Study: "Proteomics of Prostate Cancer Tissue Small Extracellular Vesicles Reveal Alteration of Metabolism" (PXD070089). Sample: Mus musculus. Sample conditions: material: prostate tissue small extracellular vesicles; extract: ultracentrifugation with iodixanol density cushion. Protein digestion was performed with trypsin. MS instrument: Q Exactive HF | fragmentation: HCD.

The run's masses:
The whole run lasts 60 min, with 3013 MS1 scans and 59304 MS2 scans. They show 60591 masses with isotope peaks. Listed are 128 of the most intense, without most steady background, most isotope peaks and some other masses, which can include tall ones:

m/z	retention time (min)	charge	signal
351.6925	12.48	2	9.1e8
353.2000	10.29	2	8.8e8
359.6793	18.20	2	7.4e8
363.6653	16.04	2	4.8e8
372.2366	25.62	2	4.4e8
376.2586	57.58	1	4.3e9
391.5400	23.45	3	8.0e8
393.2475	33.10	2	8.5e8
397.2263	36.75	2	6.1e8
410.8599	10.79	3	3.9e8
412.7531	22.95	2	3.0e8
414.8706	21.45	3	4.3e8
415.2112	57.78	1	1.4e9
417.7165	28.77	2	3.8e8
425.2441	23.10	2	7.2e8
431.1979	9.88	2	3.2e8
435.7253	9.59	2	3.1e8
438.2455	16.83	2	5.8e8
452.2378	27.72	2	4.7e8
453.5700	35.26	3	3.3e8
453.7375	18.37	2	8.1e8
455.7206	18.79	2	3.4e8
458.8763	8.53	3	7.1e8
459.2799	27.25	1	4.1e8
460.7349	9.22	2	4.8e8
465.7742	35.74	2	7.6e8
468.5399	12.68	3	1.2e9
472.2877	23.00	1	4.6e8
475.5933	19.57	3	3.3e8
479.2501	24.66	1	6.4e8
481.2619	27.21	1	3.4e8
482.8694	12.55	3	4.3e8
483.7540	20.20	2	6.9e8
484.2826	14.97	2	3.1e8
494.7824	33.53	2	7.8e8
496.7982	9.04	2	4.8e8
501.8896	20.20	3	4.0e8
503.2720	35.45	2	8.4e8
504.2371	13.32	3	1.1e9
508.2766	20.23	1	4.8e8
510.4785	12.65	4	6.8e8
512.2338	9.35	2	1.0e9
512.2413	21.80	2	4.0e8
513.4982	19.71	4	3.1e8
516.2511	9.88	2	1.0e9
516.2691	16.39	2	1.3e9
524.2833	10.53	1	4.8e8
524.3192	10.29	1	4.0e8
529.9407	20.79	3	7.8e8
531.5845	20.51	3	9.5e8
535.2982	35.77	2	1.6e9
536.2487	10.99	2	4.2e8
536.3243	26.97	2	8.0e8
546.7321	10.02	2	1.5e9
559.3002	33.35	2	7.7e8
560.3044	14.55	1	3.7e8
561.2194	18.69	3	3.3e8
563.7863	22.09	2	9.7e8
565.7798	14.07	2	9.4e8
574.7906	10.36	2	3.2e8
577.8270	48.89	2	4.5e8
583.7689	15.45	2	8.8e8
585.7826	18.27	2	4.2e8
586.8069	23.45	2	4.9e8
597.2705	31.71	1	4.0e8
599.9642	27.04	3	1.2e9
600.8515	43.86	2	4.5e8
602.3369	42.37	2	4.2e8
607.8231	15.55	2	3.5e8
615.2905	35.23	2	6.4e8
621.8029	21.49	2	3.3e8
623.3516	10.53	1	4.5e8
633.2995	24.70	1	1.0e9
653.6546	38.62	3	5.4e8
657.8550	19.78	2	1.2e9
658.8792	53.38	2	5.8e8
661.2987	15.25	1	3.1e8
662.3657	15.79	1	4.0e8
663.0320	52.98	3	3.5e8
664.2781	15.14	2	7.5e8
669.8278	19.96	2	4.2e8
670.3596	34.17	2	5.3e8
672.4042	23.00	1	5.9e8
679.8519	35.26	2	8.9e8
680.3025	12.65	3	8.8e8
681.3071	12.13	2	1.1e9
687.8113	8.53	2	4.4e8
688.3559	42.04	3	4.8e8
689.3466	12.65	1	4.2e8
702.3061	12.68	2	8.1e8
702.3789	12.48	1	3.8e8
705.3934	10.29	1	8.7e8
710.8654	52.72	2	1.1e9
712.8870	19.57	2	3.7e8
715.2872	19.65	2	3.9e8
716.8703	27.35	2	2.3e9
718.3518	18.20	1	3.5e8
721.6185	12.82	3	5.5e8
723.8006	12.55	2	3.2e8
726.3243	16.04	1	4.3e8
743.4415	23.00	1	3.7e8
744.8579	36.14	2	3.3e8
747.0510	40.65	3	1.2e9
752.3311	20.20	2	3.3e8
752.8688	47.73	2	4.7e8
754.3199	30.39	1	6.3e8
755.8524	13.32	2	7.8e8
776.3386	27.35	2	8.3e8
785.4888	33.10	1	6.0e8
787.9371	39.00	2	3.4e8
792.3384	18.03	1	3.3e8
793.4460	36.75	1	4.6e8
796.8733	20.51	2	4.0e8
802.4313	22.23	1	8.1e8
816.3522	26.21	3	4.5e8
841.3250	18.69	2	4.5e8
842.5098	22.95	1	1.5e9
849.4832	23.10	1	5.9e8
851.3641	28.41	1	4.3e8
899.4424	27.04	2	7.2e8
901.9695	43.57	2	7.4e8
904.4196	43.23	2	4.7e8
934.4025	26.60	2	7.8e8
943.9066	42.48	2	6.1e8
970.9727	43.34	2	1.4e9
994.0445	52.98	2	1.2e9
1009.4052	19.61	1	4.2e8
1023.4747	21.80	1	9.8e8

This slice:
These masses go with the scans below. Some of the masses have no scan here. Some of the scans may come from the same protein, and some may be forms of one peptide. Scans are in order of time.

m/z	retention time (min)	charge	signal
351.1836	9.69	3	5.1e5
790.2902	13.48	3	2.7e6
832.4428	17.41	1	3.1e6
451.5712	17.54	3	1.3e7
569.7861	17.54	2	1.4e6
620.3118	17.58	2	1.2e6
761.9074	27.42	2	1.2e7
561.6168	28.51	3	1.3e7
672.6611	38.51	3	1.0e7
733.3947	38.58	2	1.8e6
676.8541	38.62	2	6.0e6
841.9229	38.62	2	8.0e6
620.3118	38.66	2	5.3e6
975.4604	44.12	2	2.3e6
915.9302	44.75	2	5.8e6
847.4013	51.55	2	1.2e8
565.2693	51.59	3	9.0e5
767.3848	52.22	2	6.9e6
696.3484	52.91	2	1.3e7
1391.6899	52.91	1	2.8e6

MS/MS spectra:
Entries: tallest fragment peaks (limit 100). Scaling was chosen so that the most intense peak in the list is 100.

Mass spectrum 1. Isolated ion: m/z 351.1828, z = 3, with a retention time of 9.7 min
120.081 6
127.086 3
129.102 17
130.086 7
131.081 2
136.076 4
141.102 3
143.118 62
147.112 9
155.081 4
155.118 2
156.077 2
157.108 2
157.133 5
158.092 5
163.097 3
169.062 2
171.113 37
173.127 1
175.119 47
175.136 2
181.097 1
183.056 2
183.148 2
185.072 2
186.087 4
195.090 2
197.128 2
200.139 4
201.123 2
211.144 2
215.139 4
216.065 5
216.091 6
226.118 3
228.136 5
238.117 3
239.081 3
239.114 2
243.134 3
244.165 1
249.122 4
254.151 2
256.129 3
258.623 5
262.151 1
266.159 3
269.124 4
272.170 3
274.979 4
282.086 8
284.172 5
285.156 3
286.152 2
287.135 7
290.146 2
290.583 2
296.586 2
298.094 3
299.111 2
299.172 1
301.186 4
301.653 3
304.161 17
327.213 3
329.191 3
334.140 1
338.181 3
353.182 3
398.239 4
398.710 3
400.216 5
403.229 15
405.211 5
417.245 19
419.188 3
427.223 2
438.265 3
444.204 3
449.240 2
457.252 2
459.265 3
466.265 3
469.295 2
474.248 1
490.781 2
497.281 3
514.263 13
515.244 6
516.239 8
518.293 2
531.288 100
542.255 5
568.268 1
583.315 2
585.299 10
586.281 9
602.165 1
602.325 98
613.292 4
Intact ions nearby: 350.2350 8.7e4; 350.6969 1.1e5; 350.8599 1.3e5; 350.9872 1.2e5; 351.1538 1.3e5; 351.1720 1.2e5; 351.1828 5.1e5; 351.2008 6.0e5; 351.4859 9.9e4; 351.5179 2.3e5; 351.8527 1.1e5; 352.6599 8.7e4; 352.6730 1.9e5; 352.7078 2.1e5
Interpretation: PTGPLAAC[Carbamidomethyl]HK (prob. 0.90)
Interpreted peaks:
* 129.102 = y1-H2O
* 130.086 = y1-NH3
* 147.112 = y1
* 171.113 = a2
* 181.097 = b2-H2O
* 228.136 = a3
* 238.117 = b3-H2O
* 256.129 = b3
* 266.159 = y2-H2O
* 284.172 = y2
* 353.182 = b4
* 398.710 = y7++
* 427.223 = y8++
* 444.204 = y3
* 466.265 = b5
* 515.244 = y4
* 586.281 = y5

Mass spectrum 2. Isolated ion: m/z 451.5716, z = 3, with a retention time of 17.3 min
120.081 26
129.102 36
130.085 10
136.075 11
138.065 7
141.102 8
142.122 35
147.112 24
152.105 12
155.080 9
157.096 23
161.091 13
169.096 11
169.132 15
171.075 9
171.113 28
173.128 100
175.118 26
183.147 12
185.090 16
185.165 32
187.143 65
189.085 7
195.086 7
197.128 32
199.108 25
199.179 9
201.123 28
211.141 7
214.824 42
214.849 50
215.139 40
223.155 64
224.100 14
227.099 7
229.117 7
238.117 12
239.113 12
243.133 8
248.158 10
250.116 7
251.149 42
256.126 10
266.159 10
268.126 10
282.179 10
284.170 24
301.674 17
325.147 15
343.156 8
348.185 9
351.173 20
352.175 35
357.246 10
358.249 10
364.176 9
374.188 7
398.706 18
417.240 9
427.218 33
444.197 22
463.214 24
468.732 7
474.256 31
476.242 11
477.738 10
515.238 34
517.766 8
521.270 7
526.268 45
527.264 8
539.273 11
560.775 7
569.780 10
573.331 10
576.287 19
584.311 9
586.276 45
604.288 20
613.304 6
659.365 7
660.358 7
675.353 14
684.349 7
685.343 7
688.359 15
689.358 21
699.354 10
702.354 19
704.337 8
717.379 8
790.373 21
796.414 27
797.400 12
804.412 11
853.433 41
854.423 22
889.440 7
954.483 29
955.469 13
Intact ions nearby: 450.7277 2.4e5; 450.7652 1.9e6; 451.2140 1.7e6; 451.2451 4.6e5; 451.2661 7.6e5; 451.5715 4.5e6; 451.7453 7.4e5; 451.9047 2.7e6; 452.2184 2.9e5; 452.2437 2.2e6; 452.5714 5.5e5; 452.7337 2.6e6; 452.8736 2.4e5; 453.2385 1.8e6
Interpretation: ITSPTGPLAAC[Carbamidomethyl]HK (prob. 0.50) / LTSPTGPLAAC[Carbamidomethyl]HK (prob. 0.50)
Interpreted peaks for the leading candidate:
* 129.102 = y1-H2O
* 130.085 = y1-NH3
* 147.112 = y1
* 187.143 = a2
* 197.128 = b2-H2O
* 215.139 = b2
* 238.117 = int PTG-H2O
* 256.126 = int PTG
* 266.159 = y2-H2O
* 282.179 = int PLA
* 284.170 = y2
* 398.706 = y7++
* 427.218 = y8++
* 444.197 = y3
* 468.732 = y9-H2O++
* 477.738 = y9++
* 515.238 = y4
* 517.766 = y10-NH3++
* 526.268 = y10++
* 539.273 = b6-H2O
* 560.775 = y11-H2O++
* 569.780 = y11++
* 586.276 = y5
* 699.354 = y6
* 796.414 = y7
* 853.433 = y8
* 954.483 = y9

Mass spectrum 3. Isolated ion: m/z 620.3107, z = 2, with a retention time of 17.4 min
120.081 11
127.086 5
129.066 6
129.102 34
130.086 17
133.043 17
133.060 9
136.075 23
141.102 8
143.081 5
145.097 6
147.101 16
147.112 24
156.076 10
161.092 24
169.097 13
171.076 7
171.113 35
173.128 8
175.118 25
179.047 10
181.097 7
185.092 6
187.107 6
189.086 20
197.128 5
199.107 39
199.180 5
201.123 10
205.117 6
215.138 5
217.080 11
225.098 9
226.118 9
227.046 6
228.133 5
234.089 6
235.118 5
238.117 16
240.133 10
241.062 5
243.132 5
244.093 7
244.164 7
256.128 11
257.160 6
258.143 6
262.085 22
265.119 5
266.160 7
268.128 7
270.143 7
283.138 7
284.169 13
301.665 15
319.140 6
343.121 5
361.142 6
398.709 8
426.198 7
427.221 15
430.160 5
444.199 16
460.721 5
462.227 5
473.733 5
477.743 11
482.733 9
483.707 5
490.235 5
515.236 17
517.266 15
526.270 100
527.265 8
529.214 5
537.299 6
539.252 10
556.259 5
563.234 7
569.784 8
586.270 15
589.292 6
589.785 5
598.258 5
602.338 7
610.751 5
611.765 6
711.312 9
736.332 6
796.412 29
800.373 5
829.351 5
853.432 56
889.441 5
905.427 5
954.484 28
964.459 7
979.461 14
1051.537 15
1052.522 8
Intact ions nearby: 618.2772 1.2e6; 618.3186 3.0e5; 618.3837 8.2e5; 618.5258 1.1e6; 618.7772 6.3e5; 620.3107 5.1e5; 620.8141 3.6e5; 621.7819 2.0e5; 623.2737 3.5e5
Relative to scan 1, this peptide measures about 188.08 Da heavier. Shared peaks include scan 1's y1, y2, y3, y4, y5, y7++ and y8++.
Interpretation: TSPTGPLAAC[Carbamidomethyl]HK (prob. 0.99)
Interpreted peaks:
* 129.102 = y1-H2O
* 130.086 = y1-NH3
* 133.043 = C(cam) immonium
* 147.112 = y1
* 161.092 = a2
* 171.076 = b2-H2O
* 189.086 = b2
* 238.117 = int PTG-H2O
* 256.128 = int PTG
* 258.143 = a3
* 266.160 = y2-H2O
* 268.128 = b3-H2O
* 284.169 = y2
* 398.709 = y7++
* 426.198 = b5-H2O
* 427.221 = y8++
* 444.199 = y3
* 477.743 = y9++
* 515.236 = y4
* 517.266 = y10-H2O++
* 526.270 = y10++
* 537.299 = int PTGPLA
* 569.784 = y11++
* 586.270 = y5
* 796.412 = b9
* 853.432 = y8
* 954.484 = y9
* 1051.537 = y10

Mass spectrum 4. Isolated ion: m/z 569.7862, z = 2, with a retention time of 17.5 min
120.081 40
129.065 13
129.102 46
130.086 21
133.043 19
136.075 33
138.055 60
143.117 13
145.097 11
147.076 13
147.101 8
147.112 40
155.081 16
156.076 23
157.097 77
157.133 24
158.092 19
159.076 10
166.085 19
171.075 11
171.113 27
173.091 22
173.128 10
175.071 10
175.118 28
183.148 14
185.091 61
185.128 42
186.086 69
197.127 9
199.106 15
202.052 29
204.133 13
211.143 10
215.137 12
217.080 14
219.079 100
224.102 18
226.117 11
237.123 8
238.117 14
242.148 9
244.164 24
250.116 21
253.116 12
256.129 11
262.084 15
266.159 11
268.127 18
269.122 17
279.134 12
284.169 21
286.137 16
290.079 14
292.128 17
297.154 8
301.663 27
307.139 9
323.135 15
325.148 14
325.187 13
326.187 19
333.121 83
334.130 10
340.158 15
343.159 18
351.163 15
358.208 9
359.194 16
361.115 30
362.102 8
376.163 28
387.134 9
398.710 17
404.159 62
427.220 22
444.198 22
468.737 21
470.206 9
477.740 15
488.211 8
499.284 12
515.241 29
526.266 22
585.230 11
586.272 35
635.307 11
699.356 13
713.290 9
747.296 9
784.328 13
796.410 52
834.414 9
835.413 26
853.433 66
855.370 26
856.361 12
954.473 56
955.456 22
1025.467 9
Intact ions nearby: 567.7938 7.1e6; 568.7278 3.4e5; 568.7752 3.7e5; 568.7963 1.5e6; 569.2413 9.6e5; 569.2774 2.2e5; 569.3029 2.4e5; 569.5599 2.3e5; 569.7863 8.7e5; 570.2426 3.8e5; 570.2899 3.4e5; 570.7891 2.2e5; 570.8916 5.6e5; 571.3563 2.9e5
Against scan 1, this peptide measures about 87.03 Da heavier. Recurring here: that scan's y1, y2, y3, y4, y5, y7++ and y8++. Moved by the same mass: that scan's b3 to 343.159 (b4 here).
Interpretation: SPTGPLAAC[Carbamidomethyl]HK (prob. 0.99)
Interpreted peaks:
* 129.102 = y1-H2O
* 130.086 = y1-NH3
* 133.043 = C(cam) immonium
* 147.112 = y1
* 157.097 = a2
* 185.091 = b2
* 238.117 = int PTG-H2O
* 256.129 = int PTG
* 266.159 = y2-H2O
* 268.127 = b3-H2O
* 284.169 = y2
* 286.137 = b3
* 325.148 = b4-H2O
* 343.159 = b4
* 398.710 = y7++
* 427.220 = y8++
* 444.198 = y3
* 468.737 = y9-H2O++
* 477.740 = y9++
* 515.241 = y4
* 526.266 = y10++
* 586.272 = y5
* 699.356 = y6
* 796.410 = y7
* 853.433 = y8
* 954.473 = y9

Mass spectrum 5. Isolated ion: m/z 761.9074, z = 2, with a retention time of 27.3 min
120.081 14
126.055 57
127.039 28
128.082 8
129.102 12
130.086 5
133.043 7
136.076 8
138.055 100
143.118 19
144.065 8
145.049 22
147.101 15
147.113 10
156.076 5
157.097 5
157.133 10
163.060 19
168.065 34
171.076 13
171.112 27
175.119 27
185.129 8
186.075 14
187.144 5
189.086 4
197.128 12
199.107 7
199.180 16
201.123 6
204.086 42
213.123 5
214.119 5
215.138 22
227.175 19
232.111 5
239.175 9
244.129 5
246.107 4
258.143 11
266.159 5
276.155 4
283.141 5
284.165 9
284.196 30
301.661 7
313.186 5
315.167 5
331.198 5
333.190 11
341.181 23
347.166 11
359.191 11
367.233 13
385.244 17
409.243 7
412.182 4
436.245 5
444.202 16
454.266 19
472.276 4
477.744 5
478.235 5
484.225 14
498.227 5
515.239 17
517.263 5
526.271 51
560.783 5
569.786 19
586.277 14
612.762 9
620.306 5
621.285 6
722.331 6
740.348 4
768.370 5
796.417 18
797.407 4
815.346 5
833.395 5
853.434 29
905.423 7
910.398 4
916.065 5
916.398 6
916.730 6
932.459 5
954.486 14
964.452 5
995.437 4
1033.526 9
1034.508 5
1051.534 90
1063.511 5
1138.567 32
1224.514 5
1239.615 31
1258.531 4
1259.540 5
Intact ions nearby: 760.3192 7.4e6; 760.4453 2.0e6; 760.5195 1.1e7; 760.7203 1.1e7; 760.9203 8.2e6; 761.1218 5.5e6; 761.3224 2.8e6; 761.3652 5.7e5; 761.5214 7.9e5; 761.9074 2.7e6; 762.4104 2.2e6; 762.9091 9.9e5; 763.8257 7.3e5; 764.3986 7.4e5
Interpretation: GLITSPTGPLAAC[Carbamidomethyl]HK (prob. 0.50) / GLLTSPTGPLAAC[Carbamidomethyl]HK (prob. 0.50)
Interpreted peaks for the leading candidate:
* 129.102 = y1-H2O
* 130.086 = y1-NH3
* 133.043 = C(cam) immonium
* 143.118 = a2
* 147.113 = y1
* 171.112 = b2
* 266.159 = y2-H2O
* 284.196 = b3
* 367.233 = b4-H2O
* 385.244 = b4
* 444.202 = y3
* 454.266 = b5-H2O
* 472.276 = b5
* 477.744 = y9++
* 515.239 = y4
* 517.263 = y10-H2O++
* 526.271 = y10++
* 560.783 = y11-H2O++
* 569.786 = y11++
* 586.277 = y5
* 620.306 = y12++
* 796.417 = y7
* 853.434 = y8
* 954.486 = y9
* 1033.526 = y10-H2O
* 1034.508 = y10-NH3
* 1051.534 = y10
* 1138.567 = y11
* 1239.615 = y12

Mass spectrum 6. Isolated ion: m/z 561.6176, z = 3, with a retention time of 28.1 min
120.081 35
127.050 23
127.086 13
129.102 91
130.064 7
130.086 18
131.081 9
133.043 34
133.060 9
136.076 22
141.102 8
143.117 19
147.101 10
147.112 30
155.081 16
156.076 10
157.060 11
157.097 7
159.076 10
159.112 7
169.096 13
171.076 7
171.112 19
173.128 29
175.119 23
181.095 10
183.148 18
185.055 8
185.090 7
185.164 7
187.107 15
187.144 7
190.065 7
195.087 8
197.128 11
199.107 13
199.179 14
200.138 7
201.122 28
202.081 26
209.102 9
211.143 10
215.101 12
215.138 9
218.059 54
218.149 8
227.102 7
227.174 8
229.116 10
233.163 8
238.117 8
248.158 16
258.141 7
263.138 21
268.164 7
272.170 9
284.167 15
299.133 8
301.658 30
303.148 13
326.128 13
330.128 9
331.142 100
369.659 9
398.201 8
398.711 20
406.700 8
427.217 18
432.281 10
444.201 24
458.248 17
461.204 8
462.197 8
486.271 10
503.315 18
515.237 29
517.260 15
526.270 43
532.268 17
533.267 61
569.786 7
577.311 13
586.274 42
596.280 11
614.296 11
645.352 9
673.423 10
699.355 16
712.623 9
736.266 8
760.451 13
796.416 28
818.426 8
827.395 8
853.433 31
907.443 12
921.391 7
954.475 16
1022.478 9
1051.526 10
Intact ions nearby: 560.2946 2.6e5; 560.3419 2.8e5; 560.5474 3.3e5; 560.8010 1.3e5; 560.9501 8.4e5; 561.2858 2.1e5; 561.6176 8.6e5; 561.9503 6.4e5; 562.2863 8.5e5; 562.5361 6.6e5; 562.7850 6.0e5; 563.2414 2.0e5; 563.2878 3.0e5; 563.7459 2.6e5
Interpretation: C[Carbamidomethyl]GLITSPTGPLAAC[Carbamidomethyl]HK (prob. 0.50) / C[Carbamidomethyl]GLLTSPTGPLAAC[Carbamidomethyl]HK (prob. 0.50)
Interpreted peaks for the leading candidate:
* 129.102 = y1-H2O
* 130.086 = y1-NH3
* 133.043 = a1
* 147.112 = y1
* 190.065 = a2
* 218.059 = b2
* 268.164 = int GPL
* 284.167 = y2
* 303.148 = a3
* 331.142 = b3
* 398.711 = y7++
* 427.217 = y8++
* 444.201 = y3
* 515.237 = y4
* 517.260 = y10-H2O++
* 526.270 = y10++
* 569.786 = y11++
* 586.274 = y5
* 614.296 = b6-H2O
* 699.355 = y6
* 796.416 = y7
* 853.433 = y8
* 954.475 = y9
* 1051.526 = y10

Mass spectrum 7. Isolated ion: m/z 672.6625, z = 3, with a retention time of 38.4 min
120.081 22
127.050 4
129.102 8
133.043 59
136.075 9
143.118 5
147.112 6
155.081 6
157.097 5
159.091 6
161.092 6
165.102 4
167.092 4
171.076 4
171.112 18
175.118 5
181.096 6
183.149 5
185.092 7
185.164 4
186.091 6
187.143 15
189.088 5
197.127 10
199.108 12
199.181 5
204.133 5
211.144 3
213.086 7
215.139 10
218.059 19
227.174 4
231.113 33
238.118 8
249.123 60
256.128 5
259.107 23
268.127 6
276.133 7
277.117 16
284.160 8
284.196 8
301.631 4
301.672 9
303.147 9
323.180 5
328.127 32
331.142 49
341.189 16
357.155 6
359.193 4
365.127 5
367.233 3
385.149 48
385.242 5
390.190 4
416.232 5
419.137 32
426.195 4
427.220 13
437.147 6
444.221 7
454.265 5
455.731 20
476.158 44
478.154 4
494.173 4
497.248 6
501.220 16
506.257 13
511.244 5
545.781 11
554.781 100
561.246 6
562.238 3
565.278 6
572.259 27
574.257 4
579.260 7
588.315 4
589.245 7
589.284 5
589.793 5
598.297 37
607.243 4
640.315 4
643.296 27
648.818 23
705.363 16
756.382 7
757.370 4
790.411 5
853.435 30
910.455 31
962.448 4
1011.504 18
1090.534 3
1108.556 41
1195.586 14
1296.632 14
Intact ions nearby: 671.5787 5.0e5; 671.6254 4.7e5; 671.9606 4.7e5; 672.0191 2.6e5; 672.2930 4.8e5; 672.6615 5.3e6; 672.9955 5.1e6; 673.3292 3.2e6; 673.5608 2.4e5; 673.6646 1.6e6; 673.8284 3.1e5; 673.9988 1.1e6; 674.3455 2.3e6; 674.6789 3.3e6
Interpretation: EFC[Carbamidomethyl]GLITSPTGPLAAC[Carbamidomethyl]H[Carbamidomethyl]K (prob. 0.75)
Interpreted peaks:
* 120.081 = F immonium
* 129.102 = y1-H2O
* 133.043 = C(cam) immonium
* 143.118 = int GL-CO
* 147.112 = y1
* 155.081 = int GP
* 157.097 = int SP-CO
* 161.092 = int TS-CO
* 171.076 = int TS-H2O
* 171.112 = int GL
* 181.096 = int PT-H2O
* 183.149 = int PL-CO
* 185.092 = int SP
* 187.143 = int IT-CO
* 189.088 = int TS
* 197.127 = int IT-H2O
* 199.108 = int PT
* 199.181 = int LI-CO
* 211.144 = int PL
* 215.139 = int IT
* 218.059 = int C[Carbamidomethyl]G
* 227.174 = int LI
* 238.118 = int PTG-H2O
* 249.123 = a2
* 256.128 = int PTG
* 259.107 = b2-H2O
* 277.117 = b2
* 284.196 = int GLI
* 323.180 = y2-H2O
* 331.142 = int C[Carbamidomethyl]GL
* 341.189 = y2
* 365.127 = int FC[Carbamidomethyl]G
* 385.242 = int GLIT
* 419.137 = b3-H2O
* 427.220 = y7++
* 437.147 = b3
* 455.731 = y8++
* 476.158 = b4-H2O
* 494.173 = b4
* 497.248 = y9-H2O++
* 501.220 = y3
* 506.257 = y9++
* 545.781 = y10-H2O++
* 554.781 = y10++
* 572.259 = y4
* 589.245 = b5-H2O
* 589.284 = y11-H2O++
* 598.297 = y11++
* 640.315 = y12-NH3++
* 643.296 = y5
* 648.818 = y12++
* 705.363 = y13++
* 756.382 = y6
* 790.411 = y15++
* 853.435 = y7
* 910.455 = y8
* 1011.504 = y9
* 1090.534 = y10-H2O
* 1108.556 = y10
* 1195.586 = y11
* 1296.632 = y12

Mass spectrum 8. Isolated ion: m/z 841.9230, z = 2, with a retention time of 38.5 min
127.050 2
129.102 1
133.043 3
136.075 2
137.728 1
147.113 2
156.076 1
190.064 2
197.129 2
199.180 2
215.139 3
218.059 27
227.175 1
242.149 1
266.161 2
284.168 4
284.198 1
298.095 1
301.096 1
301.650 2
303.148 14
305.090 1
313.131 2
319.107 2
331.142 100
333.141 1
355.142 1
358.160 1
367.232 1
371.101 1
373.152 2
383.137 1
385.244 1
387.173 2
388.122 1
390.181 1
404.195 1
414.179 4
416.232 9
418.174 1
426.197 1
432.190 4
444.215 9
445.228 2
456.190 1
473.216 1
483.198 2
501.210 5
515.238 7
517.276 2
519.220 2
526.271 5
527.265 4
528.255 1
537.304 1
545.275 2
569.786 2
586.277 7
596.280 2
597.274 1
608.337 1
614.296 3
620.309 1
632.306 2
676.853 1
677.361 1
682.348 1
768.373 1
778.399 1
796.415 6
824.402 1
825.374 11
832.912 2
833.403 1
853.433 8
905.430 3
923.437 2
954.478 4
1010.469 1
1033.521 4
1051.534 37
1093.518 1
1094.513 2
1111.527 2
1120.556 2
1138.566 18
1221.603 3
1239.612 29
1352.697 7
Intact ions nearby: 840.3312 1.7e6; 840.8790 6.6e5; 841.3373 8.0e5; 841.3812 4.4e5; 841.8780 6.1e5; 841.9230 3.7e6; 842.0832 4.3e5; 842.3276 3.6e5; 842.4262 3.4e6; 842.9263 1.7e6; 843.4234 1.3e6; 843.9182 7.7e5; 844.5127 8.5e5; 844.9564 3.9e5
Interpretation: C[Carbamidomethyl]GLITSPTGPLAAC[Carbamidomethyl]HK (prob. 0.50) / C[Carbamidomethyl]GLLTSPTGPLAAC[Carbamidomethyl]HK (prob. 0.50)
Interpreted peaks for the leading candidate:
* 129.102 = y1-H2O
* 133.043 = a1
* 147.113 = y1
* 190.064 = a2
* 197.129 = int IT-H2O
* 199.180 = int LI-CO
* 215.139 = int IT
* 218.059 = b2
* 227.175 = int LI
* 266.161 = y2-H2O
* 284.168 = y2
* 284.198 = int GLI
* 298.095 = int C[Carbamidomethyl]H
* 303.148 = a3
* 313.131 = b3-H2O
* 331.142 = b3
* 385.244 = int GLIT
* 515.238 = y4
* 517.276 = a5
* 526.271 = y10++
* 527.265 = b5-H2O
* 537.304 = int PTGPLA
* 545.275 = b5
* 569.786 = y11++
* 586.277 = y5
* 614.296 = b6-H2O
* 620.309 = y12++
* 632.306 = b6
* 676.853 = y13++
* 796.415 = y7
* 832.912 = p-H2O++
* 833.403 = p-NH3++
* 853.433 = y8
* 954.478 = y9
* 1033.521 = y10-H2O
* 1051.534 = y10
* 1120.556 = y11-H2O
* 1138.566 = y11
* 1221.603 = y12-H2O
* 1239.612 = y12
* 1352.697 = y13

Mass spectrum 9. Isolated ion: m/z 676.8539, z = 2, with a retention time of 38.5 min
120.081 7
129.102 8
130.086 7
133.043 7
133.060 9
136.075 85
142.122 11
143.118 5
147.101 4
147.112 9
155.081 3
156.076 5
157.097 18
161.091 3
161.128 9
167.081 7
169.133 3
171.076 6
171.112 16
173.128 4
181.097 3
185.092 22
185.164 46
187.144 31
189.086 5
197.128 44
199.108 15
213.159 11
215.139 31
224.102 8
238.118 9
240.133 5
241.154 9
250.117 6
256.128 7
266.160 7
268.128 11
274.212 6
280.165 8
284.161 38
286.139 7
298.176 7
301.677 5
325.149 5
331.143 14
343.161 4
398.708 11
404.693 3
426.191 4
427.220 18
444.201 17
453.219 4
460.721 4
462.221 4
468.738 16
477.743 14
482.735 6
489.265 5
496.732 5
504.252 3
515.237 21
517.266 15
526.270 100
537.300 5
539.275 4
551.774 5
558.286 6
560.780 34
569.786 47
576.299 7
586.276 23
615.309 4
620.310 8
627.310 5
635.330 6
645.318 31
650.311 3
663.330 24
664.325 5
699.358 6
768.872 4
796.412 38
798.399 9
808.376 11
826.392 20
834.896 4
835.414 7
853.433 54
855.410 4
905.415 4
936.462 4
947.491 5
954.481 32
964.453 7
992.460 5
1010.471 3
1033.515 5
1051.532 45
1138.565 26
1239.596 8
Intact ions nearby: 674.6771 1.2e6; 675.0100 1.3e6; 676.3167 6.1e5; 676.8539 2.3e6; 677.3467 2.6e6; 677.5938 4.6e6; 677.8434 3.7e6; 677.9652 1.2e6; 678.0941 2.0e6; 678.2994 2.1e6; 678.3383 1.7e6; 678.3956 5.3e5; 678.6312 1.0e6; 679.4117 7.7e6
Interpretation: ITSPTGPLAAC[Carbamidomethyl]HK (prob. 0.50) / LTSPTGPLAAC[Carbamidomethyl]HK (prob. 0.50)
Interpreted peaks for the leading candidate:
* 129.102 = y1-H2O
* 130.086 = y1-NH3
* 133.043 = C(cam) immonium
* 147.112 = y1
* 155.081 = int GP
* 157.097 = int SP-CO
* 161.091 = int TS-CO
* 167.081 = int SP-H2O
* 171.076 = int TS-H2O
* 171.112 = int PT-CO
* 181.097 = int PT-H2O
* 185.092 = int SP
* 187.144 = a2
* 189.086 = int TS
* 197.128 = b2-H2O
* 199.108 = int PT
* 215.139 = b2
* 238.118 = int PTG-H2O
* 256.128 = int PTG
* 266.160 = y2-H2O
* 268.128 = int TSP-H2O
* 284.161 = b3-H2O
* 286.139 = int TSP
* 343.161 = int SPTG
* 398.708 = y7++
* 426.191 = y3-H2O
* 427.220 = y8++
* 444.201 = y3
* 468.738 = y9-H2O++
* 477.743 = y9++
* 515.237 = y4
* 517.266 = y10-H2O++
* 526.270 = y10++
* 537.300 = int PTGPLA
* 560.780 = y11-H2O++
* 569.786 = y11++
* 586.276 = y5
* 620.310 = y12++
* 650.311 = int PLAAC[Carbamidomethyl]H
* 699.358 = y6
* 796.412 = y7
* 853.433 = y8
* 936.462 = y9-H2O
* 954.481 = y9
* 1033.515 = y10-H2O
* 1051.532 = y10
* 1138.565 = y11

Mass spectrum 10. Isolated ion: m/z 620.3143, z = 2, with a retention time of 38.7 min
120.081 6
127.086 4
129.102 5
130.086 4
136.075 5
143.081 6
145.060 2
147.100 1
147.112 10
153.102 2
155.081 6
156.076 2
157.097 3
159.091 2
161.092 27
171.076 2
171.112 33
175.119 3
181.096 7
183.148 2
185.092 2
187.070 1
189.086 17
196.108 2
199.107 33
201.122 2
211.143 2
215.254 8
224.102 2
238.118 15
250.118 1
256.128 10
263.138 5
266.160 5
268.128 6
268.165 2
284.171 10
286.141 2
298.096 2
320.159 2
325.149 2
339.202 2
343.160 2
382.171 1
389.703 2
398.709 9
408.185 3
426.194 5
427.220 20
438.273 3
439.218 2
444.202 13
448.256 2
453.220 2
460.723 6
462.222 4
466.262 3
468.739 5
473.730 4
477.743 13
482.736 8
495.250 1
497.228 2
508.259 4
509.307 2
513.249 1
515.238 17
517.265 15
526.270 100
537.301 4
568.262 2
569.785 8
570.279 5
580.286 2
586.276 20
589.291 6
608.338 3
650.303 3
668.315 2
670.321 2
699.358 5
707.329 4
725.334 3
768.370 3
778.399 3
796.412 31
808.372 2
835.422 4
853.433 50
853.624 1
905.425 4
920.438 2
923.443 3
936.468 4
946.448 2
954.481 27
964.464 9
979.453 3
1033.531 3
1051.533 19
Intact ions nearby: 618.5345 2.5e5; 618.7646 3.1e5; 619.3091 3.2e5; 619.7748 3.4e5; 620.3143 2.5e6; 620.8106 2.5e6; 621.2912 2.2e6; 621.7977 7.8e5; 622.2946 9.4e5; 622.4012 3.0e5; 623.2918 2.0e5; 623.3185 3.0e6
The same precursor as scan 3, but 21 min later. The peaks in common include scan 3's y7++, y8, y8++, y9, y9++, y10, y10++ and y11++.
Interpretation: TSPTGPLAAC[Carbamidomethyl]HK (prob. 0.99)
Interpreted peaks:
* 127.086 = int GP-CO
* 129.102 = y1-H2O
* 130.086 = y1-NH3
* 143.081 = int AA
* 147.112 = y1
* 155.081 = int GP
* 157.097 = int SP-CO
* 161.092 = a2
* 171.076 = b2-H2O
* 171.112 = int PT-CO
* 181.096 = int PT-H2O
* 183.148 = int PL-CO
* 185.092 = int SP
* 189.086 = b2
* 199.107 = int PT
* 211.143 = int PL
* 238.118 = int PTG-H2O
* 256.128 = int PTG
* 266.160 = y2-H2O
* 268.128 = b3-H2O
* 268.165 = int GPL
* 284.171 = y2
* 286.141 = b3
* 298.096 = int C[Carbamidomethyl]H
* 339.202 = int GPLA
* 343.160 = int SPTG
* 398.709 = y7++
* 426.194 = b5-H2O
* 427.220 = y8++
* 466.262 = int PTGPL
* 468.739 = y9-H2O++
* 477.743 = y9++
* 497.228 = y4-H2O
* 513.249 = int PLAAC[Carbamidomethyl]
* 515.238 = y4
* 517.265 = y10-H2O++
* 526.270 = y10++
* 537.301 = int PTGPLA
* 569.785 = y11++
* 586.276 = y5
* 650.303 = int PLAAC[Carbamidomethyl]H
* 699.358 = y6
* 796.412 = b9
* 853.433 = y8
* 936.468 = y9-H2O
* 954.481 = y9
* 1033.531 = y10-H2O
* 1051.533 = y10

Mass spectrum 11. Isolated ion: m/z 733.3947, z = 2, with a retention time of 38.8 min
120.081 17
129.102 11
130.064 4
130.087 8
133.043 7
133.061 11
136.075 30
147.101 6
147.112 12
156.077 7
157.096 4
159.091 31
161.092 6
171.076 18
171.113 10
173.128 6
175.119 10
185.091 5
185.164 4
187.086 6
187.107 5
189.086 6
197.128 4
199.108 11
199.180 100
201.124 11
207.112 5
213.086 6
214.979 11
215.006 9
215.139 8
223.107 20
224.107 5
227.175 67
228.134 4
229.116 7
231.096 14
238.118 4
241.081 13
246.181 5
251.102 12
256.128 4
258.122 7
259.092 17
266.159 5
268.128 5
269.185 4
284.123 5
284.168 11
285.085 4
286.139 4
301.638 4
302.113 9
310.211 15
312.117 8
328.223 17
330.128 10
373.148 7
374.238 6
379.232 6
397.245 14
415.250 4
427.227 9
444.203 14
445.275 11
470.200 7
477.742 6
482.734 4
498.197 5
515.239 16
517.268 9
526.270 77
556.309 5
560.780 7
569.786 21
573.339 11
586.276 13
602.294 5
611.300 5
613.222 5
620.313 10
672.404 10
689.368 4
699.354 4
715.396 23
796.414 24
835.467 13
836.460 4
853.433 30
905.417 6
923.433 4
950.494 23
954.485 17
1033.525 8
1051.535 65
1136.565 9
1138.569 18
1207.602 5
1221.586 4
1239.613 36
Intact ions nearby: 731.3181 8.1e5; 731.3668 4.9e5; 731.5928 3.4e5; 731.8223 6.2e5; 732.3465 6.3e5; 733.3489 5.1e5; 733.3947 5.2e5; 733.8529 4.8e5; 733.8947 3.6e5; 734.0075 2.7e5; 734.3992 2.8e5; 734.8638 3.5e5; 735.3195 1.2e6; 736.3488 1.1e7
Interpretation: LITSPTGPLAAC[Carbamidomethyl]HK (prob. 0.50) / LLTSPTGPLAAC[Carbamidomethyl]HK (prob. 0.50)
Interpreted peaks for the leading candidate:
* 129.102 = y1-H2O
* 130.087 = y1-NH3
* 133.043 = C(cam) immonium
* 147.112 = y1
* 157.096 = int SP-CO
* 161.092 = int TS-CO
* 171.076 = int TS-H2O
* 171.113 = int PT-CO
* 185.091 = int SP
* 189.086 = int TS
* 197.128 = int IT-H2O
* 199.108 = int PT
* 199.180 = a2
* 215.139 = int IT
* 227.175 = b2
* 238.118 = int PTG-H2O
* 256.128 = int PTG
* 266.159 = y2-H2O
* 268.128 = int TSP-H2O
* 284.168 = y2
* 286.139 = int TSP
* 310.211 = b3-H2O
* 328.223 = b3
* 397.245 = b4-H2O
* 415.250 = b4
* 427.227 = y8++
* 444.203 = y3
* 477.742 = y9++
* 515.239 = y4
* 517.268 = y10-H2O++
* 526.270 = y10++
* 560.780 = y11-H2O++
* 569.786 = y11++
* 586.276 = y5
* 611.300 = y12-H2O++
* 620.313 = y12++
* 699.354 = y6
* 796.414 = y7
* 853.433 = y8
* 954.485 = y9
* 1033.525 = y10-H2O
* 1051.535 = y10
* 1138.569 = y11
* 1221.586 = y12-H2O
* 1239.613 = y12

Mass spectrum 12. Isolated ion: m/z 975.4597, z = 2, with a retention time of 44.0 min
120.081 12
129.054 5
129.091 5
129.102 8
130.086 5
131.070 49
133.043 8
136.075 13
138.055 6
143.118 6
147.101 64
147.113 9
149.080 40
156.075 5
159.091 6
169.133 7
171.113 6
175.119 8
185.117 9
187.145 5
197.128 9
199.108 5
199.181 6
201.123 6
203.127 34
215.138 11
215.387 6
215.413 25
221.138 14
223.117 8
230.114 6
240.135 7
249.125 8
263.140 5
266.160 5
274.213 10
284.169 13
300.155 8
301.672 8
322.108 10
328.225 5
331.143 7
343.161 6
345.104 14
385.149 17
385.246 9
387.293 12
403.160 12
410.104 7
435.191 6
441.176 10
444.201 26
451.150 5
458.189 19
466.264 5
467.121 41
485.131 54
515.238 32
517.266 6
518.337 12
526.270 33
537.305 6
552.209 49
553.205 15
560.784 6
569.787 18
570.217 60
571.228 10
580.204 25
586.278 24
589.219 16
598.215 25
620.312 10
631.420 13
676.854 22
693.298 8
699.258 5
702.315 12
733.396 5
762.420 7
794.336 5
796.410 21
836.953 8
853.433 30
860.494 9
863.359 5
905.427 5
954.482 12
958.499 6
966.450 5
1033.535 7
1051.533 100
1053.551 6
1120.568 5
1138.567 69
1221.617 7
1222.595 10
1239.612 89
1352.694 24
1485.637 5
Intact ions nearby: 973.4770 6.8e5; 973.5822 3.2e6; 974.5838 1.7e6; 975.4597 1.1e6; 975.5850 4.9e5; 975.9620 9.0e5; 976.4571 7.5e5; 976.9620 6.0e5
Against scan 10, this peptide measures about 710.29 Da heavier. The peaks in common include that scan's y2, y4, y5, y8, y9, y10, y10++ and y11++.
Interpretation: EFC[Trioxidation]GLITSPTGPLAAC[Carbamidomethyl]HK (prob. 0.85)
Interpreted peaks:
* 120.081 = F immonium
* 129.102 = y1-H2O
* 130.086 = y1-NH3
* 133.043 = C(cam) immonium
* 143.118 = int GL-CO
* 147.113 = y1
* 171.113 = int GL
* 187.145 = int IT-CO
* 197.128 = int IT-H2O
* 199.108 = int PT
* 215.138 = int IT
* 249.125 = a2
* 266.160 = y2-H2O
* 284.169 = y2
* 322.108 = int C[Trioxidation]GL
* 328.225 = int LIT
* 343.161 = int SPTG
* 385.246 = int GLIT
* 410.104 = b3-H2O
* 435.191 = int C[Trioxidation]GLI
* 444.201 = y3
* 466.264 = int PTGPL
* 467.121 = b4-H2O
* 485.131 = b4
* 515.238 = y4
* 517.266 = y10-H2O++
* 526.270 = y10++
* 537.305 = int PTGPLA
* 560.784 = y11-H2O++
* 569.787 = y11++
* 580.204 = b5-H2O
* 586.278 = y5
* 598.215 = b5
* 620.312 = y12++
* 676.854 = y13++
* 693.298 = b6-H2O
* 733.396 = y14++
* 794.336 = b7-H2O
* 796.410 = y7
* 853.433 = y8
* 954.482 = y9
* 966.450 = p-H2O++
* 1051.533 = y10
* 1138.567 = y11
* 1222.595 = y12-NH3
* 1239.612 = y12
* 1352.694 = y13

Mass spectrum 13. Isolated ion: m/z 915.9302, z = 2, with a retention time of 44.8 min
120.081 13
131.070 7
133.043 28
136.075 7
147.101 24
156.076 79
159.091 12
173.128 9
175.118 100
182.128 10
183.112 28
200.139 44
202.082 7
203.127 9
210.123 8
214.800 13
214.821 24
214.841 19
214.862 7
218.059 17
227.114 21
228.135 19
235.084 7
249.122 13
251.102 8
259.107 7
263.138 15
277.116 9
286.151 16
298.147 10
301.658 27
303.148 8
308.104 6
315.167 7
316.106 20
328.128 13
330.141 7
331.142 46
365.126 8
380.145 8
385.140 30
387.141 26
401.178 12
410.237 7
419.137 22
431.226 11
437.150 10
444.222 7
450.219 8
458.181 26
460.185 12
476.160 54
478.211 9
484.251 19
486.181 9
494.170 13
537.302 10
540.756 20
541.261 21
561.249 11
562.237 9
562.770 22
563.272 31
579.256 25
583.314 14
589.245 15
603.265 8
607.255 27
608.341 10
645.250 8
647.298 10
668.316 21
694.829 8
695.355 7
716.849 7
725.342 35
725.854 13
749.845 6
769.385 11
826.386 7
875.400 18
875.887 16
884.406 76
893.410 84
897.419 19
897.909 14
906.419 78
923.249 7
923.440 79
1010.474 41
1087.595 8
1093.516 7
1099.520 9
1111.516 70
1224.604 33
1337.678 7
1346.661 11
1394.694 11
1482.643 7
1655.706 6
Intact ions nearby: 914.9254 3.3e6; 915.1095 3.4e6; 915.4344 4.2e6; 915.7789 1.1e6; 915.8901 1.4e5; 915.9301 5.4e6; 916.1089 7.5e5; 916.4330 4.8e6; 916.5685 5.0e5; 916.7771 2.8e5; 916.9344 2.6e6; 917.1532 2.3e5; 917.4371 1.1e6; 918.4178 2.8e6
Interpretation: EFC[Carbamidomethyl]GLITSPTGPLAAC[Carbamidomethyl]H (prob. 0.99)
Interpreted peaks:
* 120.081 = F immonium
* 133.043 = C(cam) immonium
* 156.076 = y1
* 249.122 = a2
* 259.107 = b2-H2O
* 277.116 = b2
* 316.106 = y2
* 331.142 = int C[Carbamidomethyl]GL
* 365.126 = int FC[Carbamidomethyl]G
* 387.141 = y3
* 419.137 = b3-H2O
* 437.150 = b3
* 458.181 = y4
* 476.160 = b4-H2O
* 478.211 = int FC[Carbamidomethyl]GL
* 494.170 = b4
* 537.302 = int PTGPLA
* 579.256 = a5
* 589.245 = b5-H2O
* 607.255 = b5
* 668.316 = y6
* 725.342 = y7
* 826.386 = y8
* 923.440 = y9
* 1010.474 = y10
* 1093.516 = y11-H2O
* 1111.516 = y11
* 1224.604 = y12
* 1337.678 = y13
* 1394.694 = y14

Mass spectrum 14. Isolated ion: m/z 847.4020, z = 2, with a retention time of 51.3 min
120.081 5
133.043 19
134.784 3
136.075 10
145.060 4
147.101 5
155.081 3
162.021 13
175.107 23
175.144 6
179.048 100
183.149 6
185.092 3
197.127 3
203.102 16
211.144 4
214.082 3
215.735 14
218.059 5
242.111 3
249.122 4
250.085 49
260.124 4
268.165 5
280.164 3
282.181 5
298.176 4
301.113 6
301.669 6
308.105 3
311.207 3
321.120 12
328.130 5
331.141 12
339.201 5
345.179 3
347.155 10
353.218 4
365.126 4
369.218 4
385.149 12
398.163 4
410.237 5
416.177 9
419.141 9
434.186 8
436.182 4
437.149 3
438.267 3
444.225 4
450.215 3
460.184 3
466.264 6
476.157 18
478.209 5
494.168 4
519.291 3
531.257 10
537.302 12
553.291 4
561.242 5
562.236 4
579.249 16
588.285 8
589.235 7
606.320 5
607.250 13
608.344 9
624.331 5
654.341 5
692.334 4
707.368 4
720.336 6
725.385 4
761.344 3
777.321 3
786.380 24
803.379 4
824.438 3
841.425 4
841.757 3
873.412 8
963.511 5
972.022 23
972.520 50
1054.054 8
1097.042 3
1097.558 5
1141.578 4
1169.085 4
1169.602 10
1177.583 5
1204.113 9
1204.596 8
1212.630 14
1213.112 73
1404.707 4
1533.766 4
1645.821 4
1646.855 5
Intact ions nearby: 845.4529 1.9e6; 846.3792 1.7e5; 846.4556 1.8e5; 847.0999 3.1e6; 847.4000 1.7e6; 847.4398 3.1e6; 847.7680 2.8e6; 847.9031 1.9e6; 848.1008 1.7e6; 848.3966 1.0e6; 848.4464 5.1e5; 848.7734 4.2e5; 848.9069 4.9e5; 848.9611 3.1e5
Compared with scan 13, the neutral mass is about 137.06 Da lighter. The peaks in common include scan 13's b3, b4 and b5. Moved by the same mass: that scan's y2 to 179.048 (y1 here), y3 to 250.085 (y2 here), y4 to 321.120 (y3 here), y6 to 531.257 (y5 here), y7 to 588.285 (y6 here).
Interpretation: EFC[Carbamidomethyl]GLITSPTGPLAAC[Carbamidomethyl] (prob. 0.99)
Interpreted peaks:
* 120.081 = F immonium
* 133.043 = C(cam) immonium
* 179.048 = y1
* 249.122 = a2
* 250.085 = y2
* 268.165 = int GPL
* 282.181 = int PLA
* 321.120 = y3
* 331.141 = int C[Carbamidomethyl]GL
* 339.201 = int GPLA
* 353.218 = int PLAA
* 365.126 = int FC[Carbamidomethyl]G
* 419.141 = b3-H2O
* 437.149 = b3
* 444.225 = int C[Carbamidomethyl]GLI
* 466.264 = int PTGPL
* 476.157 = b4-H2O
* 478.209 = int FC[Carbamidomethyl]GL
* 494.168 = b4
* 531.257 = y5
* 537.302 = int PTGPLA
* 588.285 = y6
* 589.235 = b5-H2O
* 607.250 = b5
* 720.336 = b6
* 786.380 = y8
* 803.379 = b7-H2O
* 873.412 = y9

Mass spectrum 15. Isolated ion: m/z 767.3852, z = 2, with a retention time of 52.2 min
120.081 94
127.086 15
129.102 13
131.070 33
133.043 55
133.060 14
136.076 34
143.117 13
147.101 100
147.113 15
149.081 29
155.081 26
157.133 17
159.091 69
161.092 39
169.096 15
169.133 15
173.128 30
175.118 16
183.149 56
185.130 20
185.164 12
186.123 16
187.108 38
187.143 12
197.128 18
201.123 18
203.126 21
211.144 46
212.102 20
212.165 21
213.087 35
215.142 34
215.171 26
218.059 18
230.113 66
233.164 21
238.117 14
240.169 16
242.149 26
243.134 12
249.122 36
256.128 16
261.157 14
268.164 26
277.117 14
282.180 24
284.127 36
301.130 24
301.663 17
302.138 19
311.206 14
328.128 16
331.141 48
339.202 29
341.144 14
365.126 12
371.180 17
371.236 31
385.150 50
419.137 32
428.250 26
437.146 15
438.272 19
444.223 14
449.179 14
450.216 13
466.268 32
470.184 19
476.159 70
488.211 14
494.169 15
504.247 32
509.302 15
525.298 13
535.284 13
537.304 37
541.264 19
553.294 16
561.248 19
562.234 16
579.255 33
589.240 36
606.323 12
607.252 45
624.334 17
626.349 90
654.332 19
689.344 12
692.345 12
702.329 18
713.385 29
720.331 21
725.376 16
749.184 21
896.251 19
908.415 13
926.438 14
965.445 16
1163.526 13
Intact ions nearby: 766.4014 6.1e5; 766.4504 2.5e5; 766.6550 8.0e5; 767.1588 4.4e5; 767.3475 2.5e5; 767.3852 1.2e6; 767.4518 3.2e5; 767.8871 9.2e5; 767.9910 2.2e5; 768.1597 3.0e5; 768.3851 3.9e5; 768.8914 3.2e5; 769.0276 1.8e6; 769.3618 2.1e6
Compared with scan 14, the neutral mass is about 160.03 Da lighter. Shared peaks include scan 14's b3, b4, b5 and b6. Shifted by that mass: that scan's y3 to 161.092 (y2 here), y6 to 428.250 (y5 here), y8 to 626.349 (y7 here), y9 to 713.385 (y8 here).
Interpretation: EFC[Carbamidomethyl]GLITSPTGPLAA (prob. 0.99)
Interpreted peaks:
* 120.081 = F immonium
* 133.043 = C(cam) immonium
* 161.092 = y2
* 238.117 = int PTG-H2O
* 249.122 = a2
* 256.128 = int PTG
* 268.164 = int GPL
* 277.117 = b2
* 282.180 = int PLA
* 331.141 = int C[Carbamidomethyl]GL
* 339.202 = int GPLA
* 365.126 = int FC[Carbamidomethyl]G
* 419.137 = b3-H2O
* 428.250 = y5
* 437.146 = b3
* 444.223 = int C[Carbamidomethyl]GLI
* 466.268 = int PTGPL
* 476.159 = b4-H2O
* 494.169 = b4
* 537.304 = int PTGPLA
* 579.255 = a5
* 589.240 = b5-H2O
* 607.252 = b5
* 626.349 = y7
* 692.345 = a6
* 702.329 = b6-H2O
* 713.385 = y8
* 720.331 = b6
* 908.415 = b8
* 1163.526 = b11

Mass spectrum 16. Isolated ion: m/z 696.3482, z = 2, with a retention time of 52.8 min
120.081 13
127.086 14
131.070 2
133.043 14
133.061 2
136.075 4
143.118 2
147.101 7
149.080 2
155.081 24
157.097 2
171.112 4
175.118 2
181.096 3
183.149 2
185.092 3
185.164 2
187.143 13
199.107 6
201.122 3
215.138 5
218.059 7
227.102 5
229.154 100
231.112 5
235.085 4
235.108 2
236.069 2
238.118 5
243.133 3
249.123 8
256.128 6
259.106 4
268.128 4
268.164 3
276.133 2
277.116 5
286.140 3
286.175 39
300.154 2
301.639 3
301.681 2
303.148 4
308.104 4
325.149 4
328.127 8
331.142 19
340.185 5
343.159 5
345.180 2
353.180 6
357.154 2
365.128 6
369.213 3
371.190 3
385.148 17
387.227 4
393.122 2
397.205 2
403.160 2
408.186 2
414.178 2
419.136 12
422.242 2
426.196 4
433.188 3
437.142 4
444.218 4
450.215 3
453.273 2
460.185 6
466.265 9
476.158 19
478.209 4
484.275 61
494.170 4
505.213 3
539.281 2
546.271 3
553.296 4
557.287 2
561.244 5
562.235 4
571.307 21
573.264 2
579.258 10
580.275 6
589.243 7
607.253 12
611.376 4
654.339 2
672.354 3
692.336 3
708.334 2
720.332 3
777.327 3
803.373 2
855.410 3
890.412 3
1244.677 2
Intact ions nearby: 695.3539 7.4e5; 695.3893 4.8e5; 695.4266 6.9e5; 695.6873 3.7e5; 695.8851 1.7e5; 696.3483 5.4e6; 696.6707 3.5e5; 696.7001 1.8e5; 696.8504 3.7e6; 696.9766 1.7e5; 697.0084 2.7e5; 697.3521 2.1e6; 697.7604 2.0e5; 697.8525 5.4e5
Against scan 15, this peptide measures about 142.07 Da lighter. Shared peaks include scan 15's b2, b4, b5 and b6. Moved by the same mass: scan 15's y5 to 286.175 (y3 here), y7 to 484.275 (y5 here), y8 to 571.307 (y6 here).
Interpretation: EFC[Carbamidomethyl]GLITSPTGPL (prob. 0.99)
Interpreted peaks:
* 120.081 = F immonium
* 127.086 = int GP-CO
* 133.043 = C(cam) immonium
* 143.118 = int GL-CO
* 155.081 = int GP
* 157.097 = int SP-CO
* 171.112 = int GL
* 181.096 = int PT-H2O
* 185.092 = int SP
* 187.143 = int IT-CO
* 199.107 = int PT
* 215.138 = int IT
* 218.059 = int C[Carbamidomethyl]G
* 229.154 = y2
* 238.118 = int PTG-H2O
* 249.123 = a2
* 256.128 = int PTG
* 259.106 = b2-H2O
* 268.128 = int TSP-H2O
* 268.164 = y3-H2O
* 277.116 = b2
* 286.140 = int TSP
* 286.175 = y3
* 308.104 = int FC[Carbamidomethyl]
* 331.142 = int C[Carbamidomethyl]GL
* 343.159 = int SPTG
* 353.180 = int PTGP
* 365.128 = int FC[Carbamidomethyl]G
* 369.213 = y4-H2O
* 419.136 = b3-H2O
* 466.265 = y5-H2O
* 476.158 = b4-H2O
* 478.209 = int FC[Carbamidomethyl]GL
* 484.275 = y5
* 494.170 = b4
* 553.296 = y6-H2O
* 571.307 = y6
* 579.258 = a5
* 589.243 = b5-H2O
* 607.253 = b5
* 654.339 = y7-H2O
* 672.354 = y7
* 692.336 = a6
* 720.332 = b6
* 803.373 = b7-H2O
* 890.412 = b8-H2O

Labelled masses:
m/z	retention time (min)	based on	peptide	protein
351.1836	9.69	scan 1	PTGPLAAC[Carbamidomethyl]HK	Fcgbpl1
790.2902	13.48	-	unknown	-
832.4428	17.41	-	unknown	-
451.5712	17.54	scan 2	ITSPTGPLAAC[Carbamidomethyl]HK (I or L uncertain)	Fcgbpl1
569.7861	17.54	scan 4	SPTGPLAAC[Carbamidomethyl]HK	Fcgbpl1
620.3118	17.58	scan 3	TSPTGPLAAC[Carbamidomethyl]HK	Fcgbpl1
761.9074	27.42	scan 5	GLITSPTGPLAAC[Carbamidomethyl]HK (I or L uncertain)	Fcgbpl1
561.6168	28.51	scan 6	C[Carbamidomethyl]GLITSPTGPLAAC[Carbamidomethyl]HK (I or L uncertain)	Fcgbpl1
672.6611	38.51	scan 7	EFC[Carbamidomethyl]GLITSPTGPLAAC[Carbamidomethyl]H[Carbamidomethyl]K (uncertain)	Fcgbpl1, if the peptide is right
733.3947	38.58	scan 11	LITSPTGPLAAC[Carbamidomethyl]HK (I or L uncertain)	Fcgbpl1
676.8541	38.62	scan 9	ITSPTGPLAAC[Carbamidomethyl]HK (I or L uncertain)	Fcgbpl1
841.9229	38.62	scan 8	C[Carbamidomethyl]GLITSPTGPLAAC[Carbamidomethyl]HK (I or L uncertain)	Fcgbpl1
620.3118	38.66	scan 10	TSPTGPLAAC[Carbamidomethyl]HK	Fcgbpl1
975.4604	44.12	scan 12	EFC[Trioxidation]GLITSPTGPLAAC[Carbamidomethyl]HK	Fcgbpl1
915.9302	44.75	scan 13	EFC[Carbamidomethyl]GLITSPTGPLAAC[Carbamidomethyl]H	Fcgbpl1
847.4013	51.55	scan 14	EFC[Carbamidomethyl]GLITSPTGPLAAC[Carbamidomethyl]	Fcgbpl1
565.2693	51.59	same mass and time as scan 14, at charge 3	EFC[Carbamidomethyl]GLITSPTGPLAAC[Carbamidomethyl]	Fcgbpl1
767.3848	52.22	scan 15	EFC[Carbamidomethyl]GLITSPTGPLAA	Fcgbpl1
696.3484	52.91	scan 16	EFC[Carbamidomethyl]GLITSPTGPL	Fcgbpl1
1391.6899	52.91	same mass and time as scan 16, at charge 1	EFC[Carbamidomethyl]GLITSPTGPL	Fcgbpl1

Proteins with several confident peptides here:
- Scans 1, 2, 3, 4, 5, 6, 8, 9, 10, 11, 12, 13, 14, 15 and 16: 12 peptides of Mucin-2 (Fcgbpl1, E9PVG8). These scans cover residues 1038-1055 of its 2581 residues. Scan 7 may belong here too.